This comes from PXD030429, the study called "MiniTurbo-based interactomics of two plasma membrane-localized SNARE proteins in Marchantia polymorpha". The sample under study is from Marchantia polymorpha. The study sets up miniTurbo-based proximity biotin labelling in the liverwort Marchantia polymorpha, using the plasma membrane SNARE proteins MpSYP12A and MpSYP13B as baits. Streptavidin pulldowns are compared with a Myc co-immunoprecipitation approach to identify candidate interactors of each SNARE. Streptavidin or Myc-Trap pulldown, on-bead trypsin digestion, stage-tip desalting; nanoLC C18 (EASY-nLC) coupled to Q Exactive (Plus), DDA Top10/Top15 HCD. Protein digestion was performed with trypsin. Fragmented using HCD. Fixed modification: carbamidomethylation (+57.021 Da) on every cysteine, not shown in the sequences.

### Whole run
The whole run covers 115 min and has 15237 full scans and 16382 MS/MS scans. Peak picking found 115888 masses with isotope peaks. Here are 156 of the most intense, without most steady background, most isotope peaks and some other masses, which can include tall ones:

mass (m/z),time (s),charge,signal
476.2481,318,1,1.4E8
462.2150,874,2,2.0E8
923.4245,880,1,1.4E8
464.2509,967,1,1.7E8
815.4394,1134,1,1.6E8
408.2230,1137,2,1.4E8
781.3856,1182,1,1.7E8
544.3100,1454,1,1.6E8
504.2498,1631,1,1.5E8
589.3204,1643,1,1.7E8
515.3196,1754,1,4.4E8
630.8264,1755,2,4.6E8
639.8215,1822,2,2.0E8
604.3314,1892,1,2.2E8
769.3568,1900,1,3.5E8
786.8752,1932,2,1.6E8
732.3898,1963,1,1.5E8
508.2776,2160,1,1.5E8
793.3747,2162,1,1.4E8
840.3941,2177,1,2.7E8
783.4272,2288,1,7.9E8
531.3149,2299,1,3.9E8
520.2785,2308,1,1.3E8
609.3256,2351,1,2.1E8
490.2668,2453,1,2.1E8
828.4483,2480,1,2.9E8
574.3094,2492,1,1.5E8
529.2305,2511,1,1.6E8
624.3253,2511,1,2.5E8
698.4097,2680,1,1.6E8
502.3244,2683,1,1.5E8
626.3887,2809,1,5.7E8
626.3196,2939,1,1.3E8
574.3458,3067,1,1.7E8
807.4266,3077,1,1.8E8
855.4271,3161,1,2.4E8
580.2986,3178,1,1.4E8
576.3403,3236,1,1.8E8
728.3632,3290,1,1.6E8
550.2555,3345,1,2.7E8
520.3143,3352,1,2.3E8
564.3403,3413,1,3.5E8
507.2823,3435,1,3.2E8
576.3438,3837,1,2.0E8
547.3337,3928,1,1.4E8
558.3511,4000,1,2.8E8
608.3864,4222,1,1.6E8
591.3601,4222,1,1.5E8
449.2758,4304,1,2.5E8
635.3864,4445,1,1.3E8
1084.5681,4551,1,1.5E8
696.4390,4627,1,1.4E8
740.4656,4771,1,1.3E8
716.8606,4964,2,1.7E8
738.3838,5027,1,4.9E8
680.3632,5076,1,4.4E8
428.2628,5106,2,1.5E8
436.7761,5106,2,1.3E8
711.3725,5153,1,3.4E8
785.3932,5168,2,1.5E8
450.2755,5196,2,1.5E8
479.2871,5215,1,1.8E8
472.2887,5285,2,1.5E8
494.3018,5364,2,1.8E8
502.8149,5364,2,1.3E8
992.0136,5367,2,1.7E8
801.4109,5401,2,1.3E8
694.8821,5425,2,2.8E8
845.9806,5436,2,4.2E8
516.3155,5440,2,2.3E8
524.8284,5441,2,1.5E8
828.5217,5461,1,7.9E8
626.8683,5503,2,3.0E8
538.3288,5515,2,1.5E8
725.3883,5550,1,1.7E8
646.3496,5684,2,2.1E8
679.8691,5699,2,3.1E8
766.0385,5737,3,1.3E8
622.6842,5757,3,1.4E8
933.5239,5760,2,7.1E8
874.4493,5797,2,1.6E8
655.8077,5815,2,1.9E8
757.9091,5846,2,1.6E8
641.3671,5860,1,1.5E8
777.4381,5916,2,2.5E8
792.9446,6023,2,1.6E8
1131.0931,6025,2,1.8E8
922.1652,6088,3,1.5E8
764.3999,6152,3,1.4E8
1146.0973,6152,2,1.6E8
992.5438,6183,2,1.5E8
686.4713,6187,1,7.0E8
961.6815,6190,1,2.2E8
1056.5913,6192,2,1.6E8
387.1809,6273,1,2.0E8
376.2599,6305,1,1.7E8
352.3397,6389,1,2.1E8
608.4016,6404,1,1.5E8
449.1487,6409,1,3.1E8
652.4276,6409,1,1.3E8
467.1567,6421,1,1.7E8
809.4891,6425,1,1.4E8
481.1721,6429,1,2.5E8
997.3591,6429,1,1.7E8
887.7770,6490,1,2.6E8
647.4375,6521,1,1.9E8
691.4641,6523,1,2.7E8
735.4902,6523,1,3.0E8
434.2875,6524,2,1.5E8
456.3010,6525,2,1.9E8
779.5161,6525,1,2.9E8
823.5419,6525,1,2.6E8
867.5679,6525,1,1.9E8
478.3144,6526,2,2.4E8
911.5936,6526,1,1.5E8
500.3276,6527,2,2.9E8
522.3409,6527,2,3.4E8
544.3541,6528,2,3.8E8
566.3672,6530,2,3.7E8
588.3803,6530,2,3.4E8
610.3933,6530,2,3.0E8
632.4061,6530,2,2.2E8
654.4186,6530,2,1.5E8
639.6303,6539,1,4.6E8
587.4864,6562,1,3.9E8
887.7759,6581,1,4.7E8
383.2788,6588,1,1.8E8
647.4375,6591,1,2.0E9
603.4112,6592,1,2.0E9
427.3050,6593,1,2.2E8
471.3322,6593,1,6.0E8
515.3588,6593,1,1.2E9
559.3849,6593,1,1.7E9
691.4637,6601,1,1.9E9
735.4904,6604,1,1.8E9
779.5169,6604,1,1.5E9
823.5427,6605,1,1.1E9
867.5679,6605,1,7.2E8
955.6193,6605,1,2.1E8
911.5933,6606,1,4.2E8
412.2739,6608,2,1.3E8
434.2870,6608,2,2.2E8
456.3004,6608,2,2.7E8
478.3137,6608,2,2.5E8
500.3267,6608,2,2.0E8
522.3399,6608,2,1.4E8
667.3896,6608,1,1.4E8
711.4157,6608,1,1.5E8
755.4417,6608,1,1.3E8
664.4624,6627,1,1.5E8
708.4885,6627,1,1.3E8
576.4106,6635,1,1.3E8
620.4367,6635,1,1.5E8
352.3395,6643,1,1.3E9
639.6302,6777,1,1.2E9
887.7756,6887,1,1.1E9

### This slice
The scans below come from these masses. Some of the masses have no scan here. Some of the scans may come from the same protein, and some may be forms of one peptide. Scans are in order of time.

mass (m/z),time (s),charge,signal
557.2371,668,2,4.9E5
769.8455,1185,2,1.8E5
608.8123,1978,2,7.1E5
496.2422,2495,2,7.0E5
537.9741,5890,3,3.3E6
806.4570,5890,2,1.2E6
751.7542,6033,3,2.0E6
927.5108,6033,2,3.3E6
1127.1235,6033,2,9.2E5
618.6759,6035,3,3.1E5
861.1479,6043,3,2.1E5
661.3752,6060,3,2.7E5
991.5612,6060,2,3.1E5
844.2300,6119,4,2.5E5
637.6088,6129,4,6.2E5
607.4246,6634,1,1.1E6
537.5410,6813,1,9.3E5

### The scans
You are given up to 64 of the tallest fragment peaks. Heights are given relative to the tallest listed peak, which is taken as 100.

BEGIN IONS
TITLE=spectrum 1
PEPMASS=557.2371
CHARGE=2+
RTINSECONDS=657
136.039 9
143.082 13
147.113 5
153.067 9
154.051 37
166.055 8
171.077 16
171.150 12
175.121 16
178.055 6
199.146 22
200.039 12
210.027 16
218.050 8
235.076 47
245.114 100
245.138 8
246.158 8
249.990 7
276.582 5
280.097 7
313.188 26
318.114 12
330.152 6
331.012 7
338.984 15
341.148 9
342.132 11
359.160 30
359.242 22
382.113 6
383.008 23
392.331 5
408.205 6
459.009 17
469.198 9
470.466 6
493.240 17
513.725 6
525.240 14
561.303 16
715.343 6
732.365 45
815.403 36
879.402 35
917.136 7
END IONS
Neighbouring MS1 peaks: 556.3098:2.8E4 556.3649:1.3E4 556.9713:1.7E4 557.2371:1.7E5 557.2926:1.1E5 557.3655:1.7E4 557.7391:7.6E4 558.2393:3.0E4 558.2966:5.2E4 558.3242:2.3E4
Sequences that fit:
  SM(ox)M(ox)GNSDLAR (prob. 99%)
Protein: Large ribosomal subunit protein uL4 C-terminal domain-containing protein (AXG93_2779s1090, A0A176W4M1)
Fragment matches: b2 at 235.076, y7 at 732.365, y8-CH4SO at 815.403, y8 at 879.402, y3 at 359.242, y5 at 561.303, b2-CH4SO at 171.077, y1 at 175.121, precursor-CH4SO 2+ at 525.240, b3-CH4SO at 318.114, y2 at 246.158, y9 2+ at 513.725, b3 at 382.113, y7-NH3 at 715.343

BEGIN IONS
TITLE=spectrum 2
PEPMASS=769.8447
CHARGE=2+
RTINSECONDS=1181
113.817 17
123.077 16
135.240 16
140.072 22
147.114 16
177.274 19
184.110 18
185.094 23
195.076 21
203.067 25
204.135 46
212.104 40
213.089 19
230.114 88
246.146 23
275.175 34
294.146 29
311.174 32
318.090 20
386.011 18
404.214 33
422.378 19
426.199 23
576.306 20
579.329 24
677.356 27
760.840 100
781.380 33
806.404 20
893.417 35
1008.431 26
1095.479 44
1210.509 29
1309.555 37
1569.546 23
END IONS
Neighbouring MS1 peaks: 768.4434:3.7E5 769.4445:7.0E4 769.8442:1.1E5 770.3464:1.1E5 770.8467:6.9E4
Sequences that fit:
  QTVDSDSETTAEAGK (prob. 99%)
Protein: Cyanobacterial aminoacyl-tRNA synthetase CAAD domain-containing protein (AXG93_2752s2140, A0A176VTX5)
Fragment matches: precursor-H2O 2+ at 760.840, b2 at 230.114, y2 at 204.135, y11 at 1095.479, b2-H2O at 212.104, y13 at 1309.555, y9 at 893.417, y3 at 275.175, y4 at 404.214, b3-H2O at 311.174, y12 at 1210.509, y7 at 677.356, y10 at 1008.431, internal DS at 203.067, b4-H2O at 426.199, y8 at 806.404, y6 at 576.306, b2-NH3 at 213.089, y1 at 147.114

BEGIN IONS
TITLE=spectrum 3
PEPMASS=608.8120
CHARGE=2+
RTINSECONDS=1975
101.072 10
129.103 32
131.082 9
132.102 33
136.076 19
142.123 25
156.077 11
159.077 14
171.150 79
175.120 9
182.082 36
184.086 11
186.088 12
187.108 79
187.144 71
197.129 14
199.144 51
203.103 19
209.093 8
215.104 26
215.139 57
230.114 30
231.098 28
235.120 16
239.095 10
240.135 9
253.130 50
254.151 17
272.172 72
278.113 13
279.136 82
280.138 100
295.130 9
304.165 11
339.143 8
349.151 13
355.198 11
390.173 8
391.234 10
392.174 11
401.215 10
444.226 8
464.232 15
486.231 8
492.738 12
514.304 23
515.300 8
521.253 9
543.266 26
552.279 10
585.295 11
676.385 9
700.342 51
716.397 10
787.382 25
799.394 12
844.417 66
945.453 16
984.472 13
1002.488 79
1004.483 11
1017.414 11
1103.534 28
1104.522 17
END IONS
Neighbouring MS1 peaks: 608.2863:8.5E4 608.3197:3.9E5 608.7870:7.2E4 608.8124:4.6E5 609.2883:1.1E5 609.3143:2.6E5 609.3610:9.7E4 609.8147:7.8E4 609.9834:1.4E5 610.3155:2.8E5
Sequences that fit:
  ITGTGSGELEPR (prob. 99%)
Protein: Cyanobacterial aminoacyl-tRNA synthetase CAAD domain-containing protein (AXG93_2752s2140, A0A176VTX5)
Fragment matches: y10 at 1002.488, y2 at 272.172, a2 at 187.144, y8 at 844.417, b2 at 215.139, y11 at 1103.534, y11-H2O 2+ at 543.266, y4 at 514.304, b3-H2O at 254.151, b10 at 945.453, y9-H2O 2+ at 464.232, b2-H2O at 197.129, y10-H2O at 984.472, y10-H2O 2+ at 492.738, b4-H2O at 355.198, y3 at 401.215, y1 at 175.120

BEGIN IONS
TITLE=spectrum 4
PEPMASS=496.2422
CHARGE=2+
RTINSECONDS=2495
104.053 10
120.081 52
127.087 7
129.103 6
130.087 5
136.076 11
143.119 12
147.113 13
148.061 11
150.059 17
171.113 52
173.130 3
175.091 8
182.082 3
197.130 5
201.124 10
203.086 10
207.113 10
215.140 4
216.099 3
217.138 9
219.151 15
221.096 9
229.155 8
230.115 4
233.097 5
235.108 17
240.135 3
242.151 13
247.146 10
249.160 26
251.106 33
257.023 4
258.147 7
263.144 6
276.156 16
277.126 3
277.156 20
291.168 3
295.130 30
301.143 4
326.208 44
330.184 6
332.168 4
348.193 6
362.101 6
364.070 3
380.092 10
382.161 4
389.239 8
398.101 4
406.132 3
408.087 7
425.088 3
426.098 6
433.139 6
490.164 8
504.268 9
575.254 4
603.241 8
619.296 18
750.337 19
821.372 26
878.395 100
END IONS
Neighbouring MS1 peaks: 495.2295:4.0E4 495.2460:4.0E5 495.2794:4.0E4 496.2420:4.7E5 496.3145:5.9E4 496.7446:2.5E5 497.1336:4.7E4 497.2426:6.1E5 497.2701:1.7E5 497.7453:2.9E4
Sequences that fit:
  IGAMDDIEK (prob. 99%)
Protein: Large ribosomal subunit protein uL4 C-terminal domain-containing protein (AXG93_2779s1090, A0A176W4M1)
Fragment matches: y8 at 878.395, b2 at 171.113, y7 at 821.372, y6 at 750.337, y5 at 619.296, y2 at 276.156, b3 at 242.151, y1 at 147.113, a2 at 143.119, imm(M) at 104.053, y4 at 504.268, y3 at 389.239, b6 at 603.241, y2-H2O at 258.147, internal MDD at 362.101, y1-H2O at 129.103, internal AMDD at 433.139, y1-NH3 at 130.087, y5-H2O 2+ at 301.143, a6 at 575.254

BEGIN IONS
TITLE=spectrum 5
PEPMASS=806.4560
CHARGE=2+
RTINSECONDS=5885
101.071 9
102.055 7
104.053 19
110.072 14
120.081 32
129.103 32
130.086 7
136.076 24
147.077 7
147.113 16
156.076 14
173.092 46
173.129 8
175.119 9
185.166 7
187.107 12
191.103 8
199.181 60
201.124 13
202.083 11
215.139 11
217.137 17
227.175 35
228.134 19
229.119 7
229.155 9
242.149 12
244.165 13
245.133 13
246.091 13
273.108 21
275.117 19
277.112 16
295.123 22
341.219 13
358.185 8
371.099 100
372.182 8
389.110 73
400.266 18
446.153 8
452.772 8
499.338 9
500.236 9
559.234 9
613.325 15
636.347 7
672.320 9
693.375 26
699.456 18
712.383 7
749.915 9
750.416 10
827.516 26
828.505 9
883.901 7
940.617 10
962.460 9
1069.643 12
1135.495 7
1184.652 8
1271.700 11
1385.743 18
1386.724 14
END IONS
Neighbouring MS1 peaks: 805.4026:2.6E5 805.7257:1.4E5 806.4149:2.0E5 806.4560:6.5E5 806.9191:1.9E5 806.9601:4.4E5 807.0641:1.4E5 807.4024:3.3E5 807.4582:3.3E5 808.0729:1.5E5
Sequences that fit:
  IINSDEIQSIVRPK (prob. 99%)
Protein: Large ribosomal subunit protein uL4 C-terminal domain-containing protein (AXG93_2779s1090, A0A176W4M1)
Fragment matches: a2 at 199.181, b2 at 227.175, y1-H2O at 129.103, y7 at 827.516, y12 2+ at 693.375, y3 at 400.266, y6 at 699.456, y12 at 1385.743, y1 at 147.113, b3 at 341.219, y2 at 244.165, y9 at 1069.643, y11 at 1271.700, y13 2+ isotope at 750.416, y4 at 499.338, y13 2+ at 749.915, b6 at 672.320, imm(Q) at 101.071, y10 at 1184.652, internal NSDE at 446.153, y1-NH3 at 130.086, imm(E) at 102.055, y11 2+ at 636.347

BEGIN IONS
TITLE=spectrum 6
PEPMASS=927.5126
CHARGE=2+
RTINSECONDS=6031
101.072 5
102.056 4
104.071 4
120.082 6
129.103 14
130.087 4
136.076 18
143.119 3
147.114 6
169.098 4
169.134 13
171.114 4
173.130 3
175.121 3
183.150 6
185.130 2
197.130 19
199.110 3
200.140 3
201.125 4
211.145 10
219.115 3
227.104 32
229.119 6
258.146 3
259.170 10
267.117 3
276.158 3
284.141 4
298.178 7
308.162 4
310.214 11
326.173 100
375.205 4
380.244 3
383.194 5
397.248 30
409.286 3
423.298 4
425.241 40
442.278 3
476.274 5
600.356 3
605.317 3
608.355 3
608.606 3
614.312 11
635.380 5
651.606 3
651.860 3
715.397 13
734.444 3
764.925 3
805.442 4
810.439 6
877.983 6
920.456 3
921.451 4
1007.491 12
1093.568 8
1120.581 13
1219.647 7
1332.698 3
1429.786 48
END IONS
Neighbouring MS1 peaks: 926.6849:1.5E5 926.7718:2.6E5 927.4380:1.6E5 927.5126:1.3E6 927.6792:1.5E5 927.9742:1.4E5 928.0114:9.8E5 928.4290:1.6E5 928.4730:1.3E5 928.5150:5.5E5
Sequences that fit:
  VPEVPLVLSDTVESIEK (prob. 99%)
Protein: Large ribosomal subunit protein uL4 C-terminal domain-containing protein (AXG93_2779s1090, A0A176W4M1)
Fragment matches: b3 at 326.173, y13 at 1429.786, b4 at 425.241, internal PE at 227.104, a4 at 397.248, b2 at 197.130, y1-H2O at 129.103, y10 at 1120.581, y13 2+ at 715.397, a2 at 169.134, y9 at 1007.491, internal VPL at 310.214, internal PL at 211.145, y11 at 1219.647, a3 at 298.178, y16 2+ at 877.983, internal PL-CO at 183.150, internal EV at 229.119, y1 at 147.114, b6 at 635.380, y4 at 476.274, y7 at 805.442, internal PLVL at 423.298, b3-H2O at 308.162, imm(E) at 102.056, y1-NH3 at 130.087, internal LS at 201.125, internal PE-CO at 199.110, y5 at 605.317, internal VPLV at 409.286, b7 at 734.444, y14 2+ at 764.925, y8 at 920.456, y2 at 276.158, y2-H2O at 258.146, internal LS-CO at 173.130

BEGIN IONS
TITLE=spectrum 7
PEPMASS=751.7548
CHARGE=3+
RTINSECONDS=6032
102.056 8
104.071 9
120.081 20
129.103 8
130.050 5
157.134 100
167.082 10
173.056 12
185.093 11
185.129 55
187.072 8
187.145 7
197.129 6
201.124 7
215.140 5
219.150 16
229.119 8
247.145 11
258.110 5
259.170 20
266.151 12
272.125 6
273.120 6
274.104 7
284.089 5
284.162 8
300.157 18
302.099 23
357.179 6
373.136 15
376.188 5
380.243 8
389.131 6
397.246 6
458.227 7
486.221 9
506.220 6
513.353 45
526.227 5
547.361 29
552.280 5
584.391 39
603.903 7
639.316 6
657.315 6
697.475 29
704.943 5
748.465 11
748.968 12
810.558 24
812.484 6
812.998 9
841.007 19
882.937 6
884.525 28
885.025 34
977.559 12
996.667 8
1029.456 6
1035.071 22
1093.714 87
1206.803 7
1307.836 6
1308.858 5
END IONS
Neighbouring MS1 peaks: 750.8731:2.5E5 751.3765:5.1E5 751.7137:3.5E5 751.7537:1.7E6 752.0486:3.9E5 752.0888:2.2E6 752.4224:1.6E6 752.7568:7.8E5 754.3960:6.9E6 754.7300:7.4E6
Sequences that fit:
  ALDGESGGASTTLPSVLLAPIRK (prob. 99%)
Protein: Large ribosomal subunit protein uL4 C-terminal domain-containing protein (AXG93_2779s1090, A0A176W4M1)
Fragment matches: a2 at 157.134, y10 at 1093.714, b2 at 185.129, y4 at 513.353, y5 at 584.391, y18 2+ isotope at 885.025, y10 2+ at 547.361, y6 at 697.475, y18 2+ at 884.525, y7 at 810.558, internal DGE at 302.099, y21 2+ at 1035.071, y17 2+ at 841.007, b3 at 300.157, y20 2+ at 977.559, internal PSV-H2O at 266.151, internal DG at 173.056, y14 2+ isotope at 748.968, y14 2+ at 748.465, internal PS at 185.093, internal PS-H2O at 167.082, b5 at 486.221, internal GE at 187.072, imm(E) at 102.056, y1-H2O at 129.103, internal LD at 229.119, internal PSV at 284.162, y9 at 996.667, a5 at 458.227, internal TL-CO at 187.145, y11 2+ at 603.903, internal LD-CO at 201.124, y11 at 1206.803, internal GES at 274.104, internal SGGA at 273.120, internal TL-H2O at 197.129, b4 at 357.179, y12 at 1307.836, internal LPSV at 397.246, b12-H2O at 1029.456, internal DGES at 389.131, internal TL at 215.140, internal DGE-H2O at 284.089

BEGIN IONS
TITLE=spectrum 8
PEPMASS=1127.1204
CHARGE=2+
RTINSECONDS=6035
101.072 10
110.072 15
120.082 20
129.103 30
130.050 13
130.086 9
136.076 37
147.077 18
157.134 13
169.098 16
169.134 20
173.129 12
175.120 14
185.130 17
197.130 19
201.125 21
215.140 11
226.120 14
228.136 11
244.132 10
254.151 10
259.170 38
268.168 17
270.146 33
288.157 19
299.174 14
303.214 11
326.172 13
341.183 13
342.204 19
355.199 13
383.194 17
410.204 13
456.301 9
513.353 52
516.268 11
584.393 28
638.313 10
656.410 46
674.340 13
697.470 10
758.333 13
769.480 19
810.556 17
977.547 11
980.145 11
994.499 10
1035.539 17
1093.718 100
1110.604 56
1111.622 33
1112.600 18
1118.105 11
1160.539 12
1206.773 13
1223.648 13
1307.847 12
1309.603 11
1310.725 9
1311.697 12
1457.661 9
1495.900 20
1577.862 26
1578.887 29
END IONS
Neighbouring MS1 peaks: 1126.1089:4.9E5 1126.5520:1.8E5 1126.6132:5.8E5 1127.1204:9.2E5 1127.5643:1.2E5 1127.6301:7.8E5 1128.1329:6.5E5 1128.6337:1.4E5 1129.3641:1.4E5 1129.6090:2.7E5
The same neutral mass as scan 7, in a different charge state and at about the same time. The peaks in common include that scan's b2, y4, y5, y6, y7, y10, y12 and y20 2+.
Sequences that fit:
  ALDGESGGASTTLPSVLLAPIRK (prob. 90%)
Protein: Large ribosomal subunit protein uL4 C-terminal domain-containing protein (AXG93_2779s1090, A0A176W4M1)
Fragment matches: y10 at 1093.718, y4 at 513.353, y1-H2O at 129.103, y5 at 584.393, y14 at 1495.900, y7 at 810.556, b2 at 185.130, b9 at 758.333, a2 at 157.134, y11 at 1206.773, y12 at 1307.847, b13 at 1160.539, y20 2+ at 977.547, precursor-H2O 2+ at 1118.105, y2 at 303.214, y6 at 697.470, y1-NH3 at 130.086

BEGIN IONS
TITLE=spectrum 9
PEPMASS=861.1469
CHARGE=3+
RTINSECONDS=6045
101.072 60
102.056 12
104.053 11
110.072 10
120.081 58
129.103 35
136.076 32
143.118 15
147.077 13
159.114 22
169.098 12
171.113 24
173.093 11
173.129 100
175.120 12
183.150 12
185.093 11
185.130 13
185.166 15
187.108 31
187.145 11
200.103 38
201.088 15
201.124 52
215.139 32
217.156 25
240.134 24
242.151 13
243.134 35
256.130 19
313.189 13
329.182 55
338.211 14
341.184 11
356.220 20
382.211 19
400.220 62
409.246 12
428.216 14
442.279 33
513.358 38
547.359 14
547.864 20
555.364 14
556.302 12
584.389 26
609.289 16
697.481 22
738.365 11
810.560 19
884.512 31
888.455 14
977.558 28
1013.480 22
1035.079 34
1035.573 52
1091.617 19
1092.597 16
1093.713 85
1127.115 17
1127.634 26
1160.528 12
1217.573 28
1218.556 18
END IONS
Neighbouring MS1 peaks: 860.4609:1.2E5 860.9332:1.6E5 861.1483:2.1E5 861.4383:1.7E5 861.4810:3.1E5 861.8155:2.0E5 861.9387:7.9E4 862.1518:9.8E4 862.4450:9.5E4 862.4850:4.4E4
Against scan 7, this peptide measures about 328.18 Da heavier. Recurring here: that scan's y5, y6, y7, y10, y10 2+, y18 2+, y20 2+ and y21 2+.
Sequences that fit:
  SIQALDGESGGASTTLPSVLLAPIRK (prob. 90%)
Protein: Large ribosomal subunit protein uL4 C-terminal domain-containing protein (AXG93_2779s1090, A0A176W4M1)
Fragment matches: a2 at 173.129, y10 at 1093.713, b4 at 400.220, imm(Q) at 101.072, b3 at 329.182, b2 at 201.124, y21 2+ isotope at 1035.573, y4 at 513.358, y1-H2O at 129.103, y21 2+ at 1035.079, y18 2+ at 884.512, y20 2+ at 977.558, y5 at 584.389, y6 at 697.481, y7 at 810.560, y22 2+ at 1091.617, b4-H2O at 382.211, y23 2+ at 1127.115, internal QALD at 428.216, y10 2+ at 547.359, internal IQA at 313.189, imm(E) at 102.056

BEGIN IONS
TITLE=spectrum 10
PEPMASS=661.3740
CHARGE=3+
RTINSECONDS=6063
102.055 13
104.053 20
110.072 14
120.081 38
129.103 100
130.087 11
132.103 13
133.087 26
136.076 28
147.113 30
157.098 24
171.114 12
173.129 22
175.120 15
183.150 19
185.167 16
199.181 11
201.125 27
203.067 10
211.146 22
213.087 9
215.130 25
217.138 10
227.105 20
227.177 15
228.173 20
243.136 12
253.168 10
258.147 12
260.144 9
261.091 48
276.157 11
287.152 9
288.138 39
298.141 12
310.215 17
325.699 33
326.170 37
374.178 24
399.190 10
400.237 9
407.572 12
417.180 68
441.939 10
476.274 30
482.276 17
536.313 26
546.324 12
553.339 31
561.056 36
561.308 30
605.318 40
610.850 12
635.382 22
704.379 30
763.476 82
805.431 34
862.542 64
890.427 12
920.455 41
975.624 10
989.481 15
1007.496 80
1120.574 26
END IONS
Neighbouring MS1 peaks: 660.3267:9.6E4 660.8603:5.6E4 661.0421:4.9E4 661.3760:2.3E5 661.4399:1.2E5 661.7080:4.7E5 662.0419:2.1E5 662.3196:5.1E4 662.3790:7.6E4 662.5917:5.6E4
Relative to scan 6, this peptide measures about 128.09 Da heavier. Recurring here: that scan's y1, y2, y4, y5, y7, y8, y9 and y10. Shifted by that mass: that scan's b4 to 553.339 (b5 here), b6 to 763.476 (b7 here), b7 to 862.542 (b8 here).
Sequences that fit:
  KVPEVPLVLSDTVESIEK (prob. 99%)
Protein: Large ribosomal subunit protein uL4 C-terminal domain-containing protein (AXG93_2779s1090, A0A176W4M1)
Fragment matches: y1-H2O at 129.103, b7 at 763.476, y9 at 1007.496, b8 at 862.542, y8 at 920.455, y5 at 605.318, internal VPE at 326.170, y7 at 805.431, b6 2+ at 325.699, b5 at 553.339, y6 at 704.379, y4 at 476.274, y1 at 147.113, internal LS at 201.125, y10 at 1120.574, b5-NH3 at 536.313, b2-NH3 at 211.146, internal PEVPLV at 635.382, internal LS-CO at 173.129, b2 at 228.173, internal PE at 227.105, internal VPL at 310.215, y9-H2O at 989.481, imm(E) at 102.055, y2-H2O at 258.147, internal IE at 243.136, y2 at 276.157, y1-NH3 at 130.087, b9 at 975.624, internal SD at 203.067

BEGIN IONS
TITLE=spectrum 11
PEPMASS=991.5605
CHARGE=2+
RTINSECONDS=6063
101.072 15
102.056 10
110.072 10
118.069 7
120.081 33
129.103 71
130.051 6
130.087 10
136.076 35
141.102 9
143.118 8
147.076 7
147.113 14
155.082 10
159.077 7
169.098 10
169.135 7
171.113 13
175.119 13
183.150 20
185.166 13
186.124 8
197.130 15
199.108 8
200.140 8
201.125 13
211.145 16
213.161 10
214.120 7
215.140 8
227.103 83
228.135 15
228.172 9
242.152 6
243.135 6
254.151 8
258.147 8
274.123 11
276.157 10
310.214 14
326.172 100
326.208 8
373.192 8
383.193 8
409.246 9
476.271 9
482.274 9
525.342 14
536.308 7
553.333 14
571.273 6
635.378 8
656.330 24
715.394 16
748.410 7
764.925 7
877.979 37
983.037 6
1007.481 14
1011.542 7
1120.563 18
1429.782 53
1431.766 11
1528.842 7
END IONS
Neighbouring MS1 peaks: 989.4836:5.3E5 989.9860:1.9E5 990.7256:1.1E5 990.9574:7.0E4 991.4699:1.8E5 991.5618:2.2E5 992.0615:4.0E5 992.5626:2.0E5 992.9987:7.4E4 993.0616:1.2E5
The same neutral mass as scan 10, in a different charge state and at about the same time. Recurring here: that scan's b2, b5, y1, y2, y4, y9 and y10.
Sequences that fit:
  KVPEVPLVLSDTVESIEK (prob. 90%)
Protein: Large ribosomal subunit protein uL4 C-terminal domain-containing protein (AXG93_2779s1090, A0A176W4M1)
Fragment matches: internal VPE at 326.172, y1-H2O at 129.103, y13 at 1429.782, y16 2+ at 877.979, y10 at 1120.563, b2-NH3 at 211.145, y13 2+ at 715.394, b5 at 553.333, y9 at 1007.481, y1 at 147.113, a5 at 525.342, internal VPL at 310.214, y2 at 276.157, imm(E) at 102.056, y1-NH3 at 130.087, y4 at 476.271, b2 at 228.172, internal PEVPLV at 635.378, y2-H2O at 258.147, y14 at 1528.842, y14 2+ at 764.925, b5-NH3 at 536.308, precursor-NH3 2+ at 983.037

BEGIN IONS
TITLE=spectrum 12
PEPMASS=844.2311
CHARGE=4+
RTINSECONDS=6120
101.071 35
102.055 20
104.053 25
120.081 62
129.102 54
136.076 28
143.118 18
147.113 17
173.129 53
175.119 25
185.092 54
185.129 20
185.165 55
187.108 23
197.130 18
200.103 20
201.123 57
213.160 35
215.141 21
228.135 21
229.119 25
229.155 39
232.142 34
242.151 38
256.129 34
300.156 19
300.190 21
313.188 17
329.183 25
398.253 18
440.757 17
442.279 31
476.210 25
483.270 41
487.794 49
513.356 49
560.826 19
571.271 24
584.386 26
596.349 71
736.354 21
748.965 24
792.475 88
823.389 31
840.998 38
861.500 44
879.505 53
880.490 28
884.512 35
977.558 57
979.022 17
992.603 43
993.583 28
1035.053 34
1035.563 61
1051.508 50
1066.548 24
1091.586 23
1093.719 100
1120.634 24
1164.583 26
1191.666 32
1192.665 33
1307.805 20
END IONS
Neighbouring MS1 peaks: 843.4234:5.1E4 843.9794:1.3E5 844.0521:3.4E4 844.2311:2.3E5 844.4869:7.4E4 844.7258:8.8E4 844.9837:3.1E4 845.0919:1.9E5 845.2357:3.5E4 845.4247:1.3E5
Sequences that fit: no confident match

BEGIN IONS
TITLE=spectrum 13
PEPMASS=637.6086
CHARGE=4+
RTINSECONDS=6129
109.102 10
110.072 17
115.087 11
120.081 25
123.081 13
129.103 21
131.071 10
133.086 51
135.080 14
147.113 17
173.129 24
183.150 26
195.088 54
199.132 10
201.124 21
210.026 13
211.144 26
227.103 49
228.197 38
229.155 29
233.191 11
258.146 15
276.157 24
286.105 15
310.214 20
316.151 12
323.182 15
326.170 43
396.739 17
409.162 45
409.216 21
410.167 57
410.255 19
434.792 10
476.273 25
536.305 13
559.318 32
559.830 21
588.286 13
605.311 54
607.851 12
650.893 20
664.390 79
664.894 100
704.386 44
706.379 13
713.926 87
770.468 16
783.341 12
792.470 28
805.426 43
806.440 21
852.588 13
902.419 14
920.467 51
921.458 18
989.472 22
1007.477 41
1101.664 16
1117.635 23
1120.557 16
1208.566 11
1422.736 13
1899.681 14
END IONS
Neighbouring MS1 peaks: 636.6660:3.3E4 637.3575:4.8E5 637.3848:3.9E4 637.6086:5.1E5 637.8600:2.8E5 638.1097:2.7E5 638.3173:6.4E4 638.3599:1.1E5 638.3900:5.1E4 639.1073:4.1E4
Sequences that fit:
  GHKIEKVPEVPLVLSDTVESIEK as its M+1 isotope (prob. 99%)
Protein: Large ribosomal subunit protein uL4 C-terminal domain-containing protein (AXG93_2779s1090, A0A176W4M1)
Fragment matches: b12 2+ isotope at 664.894, b13 2+ at 713.926, b12 2+ at 664.390, y5 at 605.311, b2 at 195.088, y8 at 920.467, internal PE at 227.103, y6 at 704.386, y7 at 805.426, internal VPE at 326.170, y9 at 1007.477, b10 2+ at 559.318, b7 at 792.470, internal PL at 211.144, internal PL-CO at 183.150, y4 at 476.273, internal LS-CO at 173.129, y2 at 276.157, b10 at 1117.635, y9-H2O at 989.472, y1-H2O at 129.103, internal LS at 201.124, internal VPL at 310.214, b7 2+ at 396.739, y1 at 147.113, imm(H) at 110.072, b14 2+ at 770.468, y10 at 1120.557, y2-H2O at 258.146, b3 at 323.182, y5-NH3 at 588.286, internal PEVPL at 536.305, y13-H2O 2+ at 706.379, internal LSD at 316.151, b11 2+ at 607.851

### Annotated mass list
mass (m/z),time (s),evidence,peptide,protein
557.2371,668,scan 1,SM(ox)M(ox)GNSDLAR,Large ribosomal subunit protein uL4 C-terminal domain-containing protein (A0A176W4M1)
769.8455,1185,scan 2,QTVDSDSETTAEAGK,Cyanobacterial aminoacyl-tRNA synthetase CAAD domain-containing protein (A0A176VTX5)
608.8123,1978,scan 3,ITGTGSGELEPR,Cyanobacterial aminoacyl-tRNA synthetase CAAD domain-containing protein (A0A176VTX5)
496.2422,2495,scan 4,IGAMDDIEK,Large ribosomal subunit protein uL4 C-terminal domain-containing protein (A0A176W4M1)
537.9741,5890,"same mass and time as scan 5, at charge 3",IINSDEIQSIVRPK,Large ribosomal subunit protein uL4 C-terminal domain-containing protein (A0A176W4M1)
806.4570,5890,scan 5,IINSDEIQSIVRPK,Large ribosomal subunit protein uL4 C-terminal domain-containing protein (A0A176W4M1)
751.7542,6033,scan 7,ALDGESGGASTTLPSVLLAPIRK,Large ribosomal subunit protein uL4 C-terminal domain-containing protein (A0A176W4M1)
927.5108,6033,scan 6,VPEVPLVLSDTVESIEK,Large ribosomal subunit protein uL4 C-terminal domain-containing protein (A0A176W4M1)
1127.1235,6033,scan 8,ALDGESGGASTTLPSVLLAPIRK,Large ribosomal subunit protein uL4 C-terminal domain-containing protein (A0A176W4M1)
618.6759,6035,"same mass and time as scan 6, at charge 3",VPEVPLVLSDTVESIEK,Large ribosomal subunit protein uL4 C-terminal domain-containing protein (A0A176W4M1)
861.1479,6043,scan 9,SIQALDGESGGASTTLPSVLLAPIRK,Large ribosomal subunit protein uL4 C-terminal domain-containing protein (A0A176W4M1)
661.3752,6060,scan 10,KVPEVPLVLSDTVESIEK,Large ribosomal subunit protein uL4 C-terminal domain-containing protein (A0A176W4M1)
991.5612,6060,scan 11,KVPEVPLVLSDTVESIEK,Large ribosomal subunit protein uL4 C-terminal domain-containing protein (A0A176W4M1)
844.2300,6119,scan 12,unknown,-
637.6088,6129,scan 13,GHKIEKVPEVPLVLSDTVESIEK as its M+1 isotope,Large ribosomal subunit protein uL4 C-terminal domain-containing protein (A0A176W4M1)
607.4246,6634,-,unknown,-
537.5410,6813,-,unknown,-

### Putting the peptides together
- Scans 1, 4, 5, 6, 7, 8, 9, 10, 11 and 13: 8 peptides of Large ribosomal subunit protein uL4 C-terminal domain-containing protein (AXG93_2779s1090, A0A176W4M1). These scans cover residues 10-35, 142-164, 175-183 and 284-307 of its 404 residues.
- Scans 2 and 3: 2 peptides of Cyanobacterial aminoacyl-tRNA synthetase CAAD domain-containing protein (AXG93_2752s2140, A0A176VTX5). These scans cover residues 167-178 and 201-215 of its 300 residues.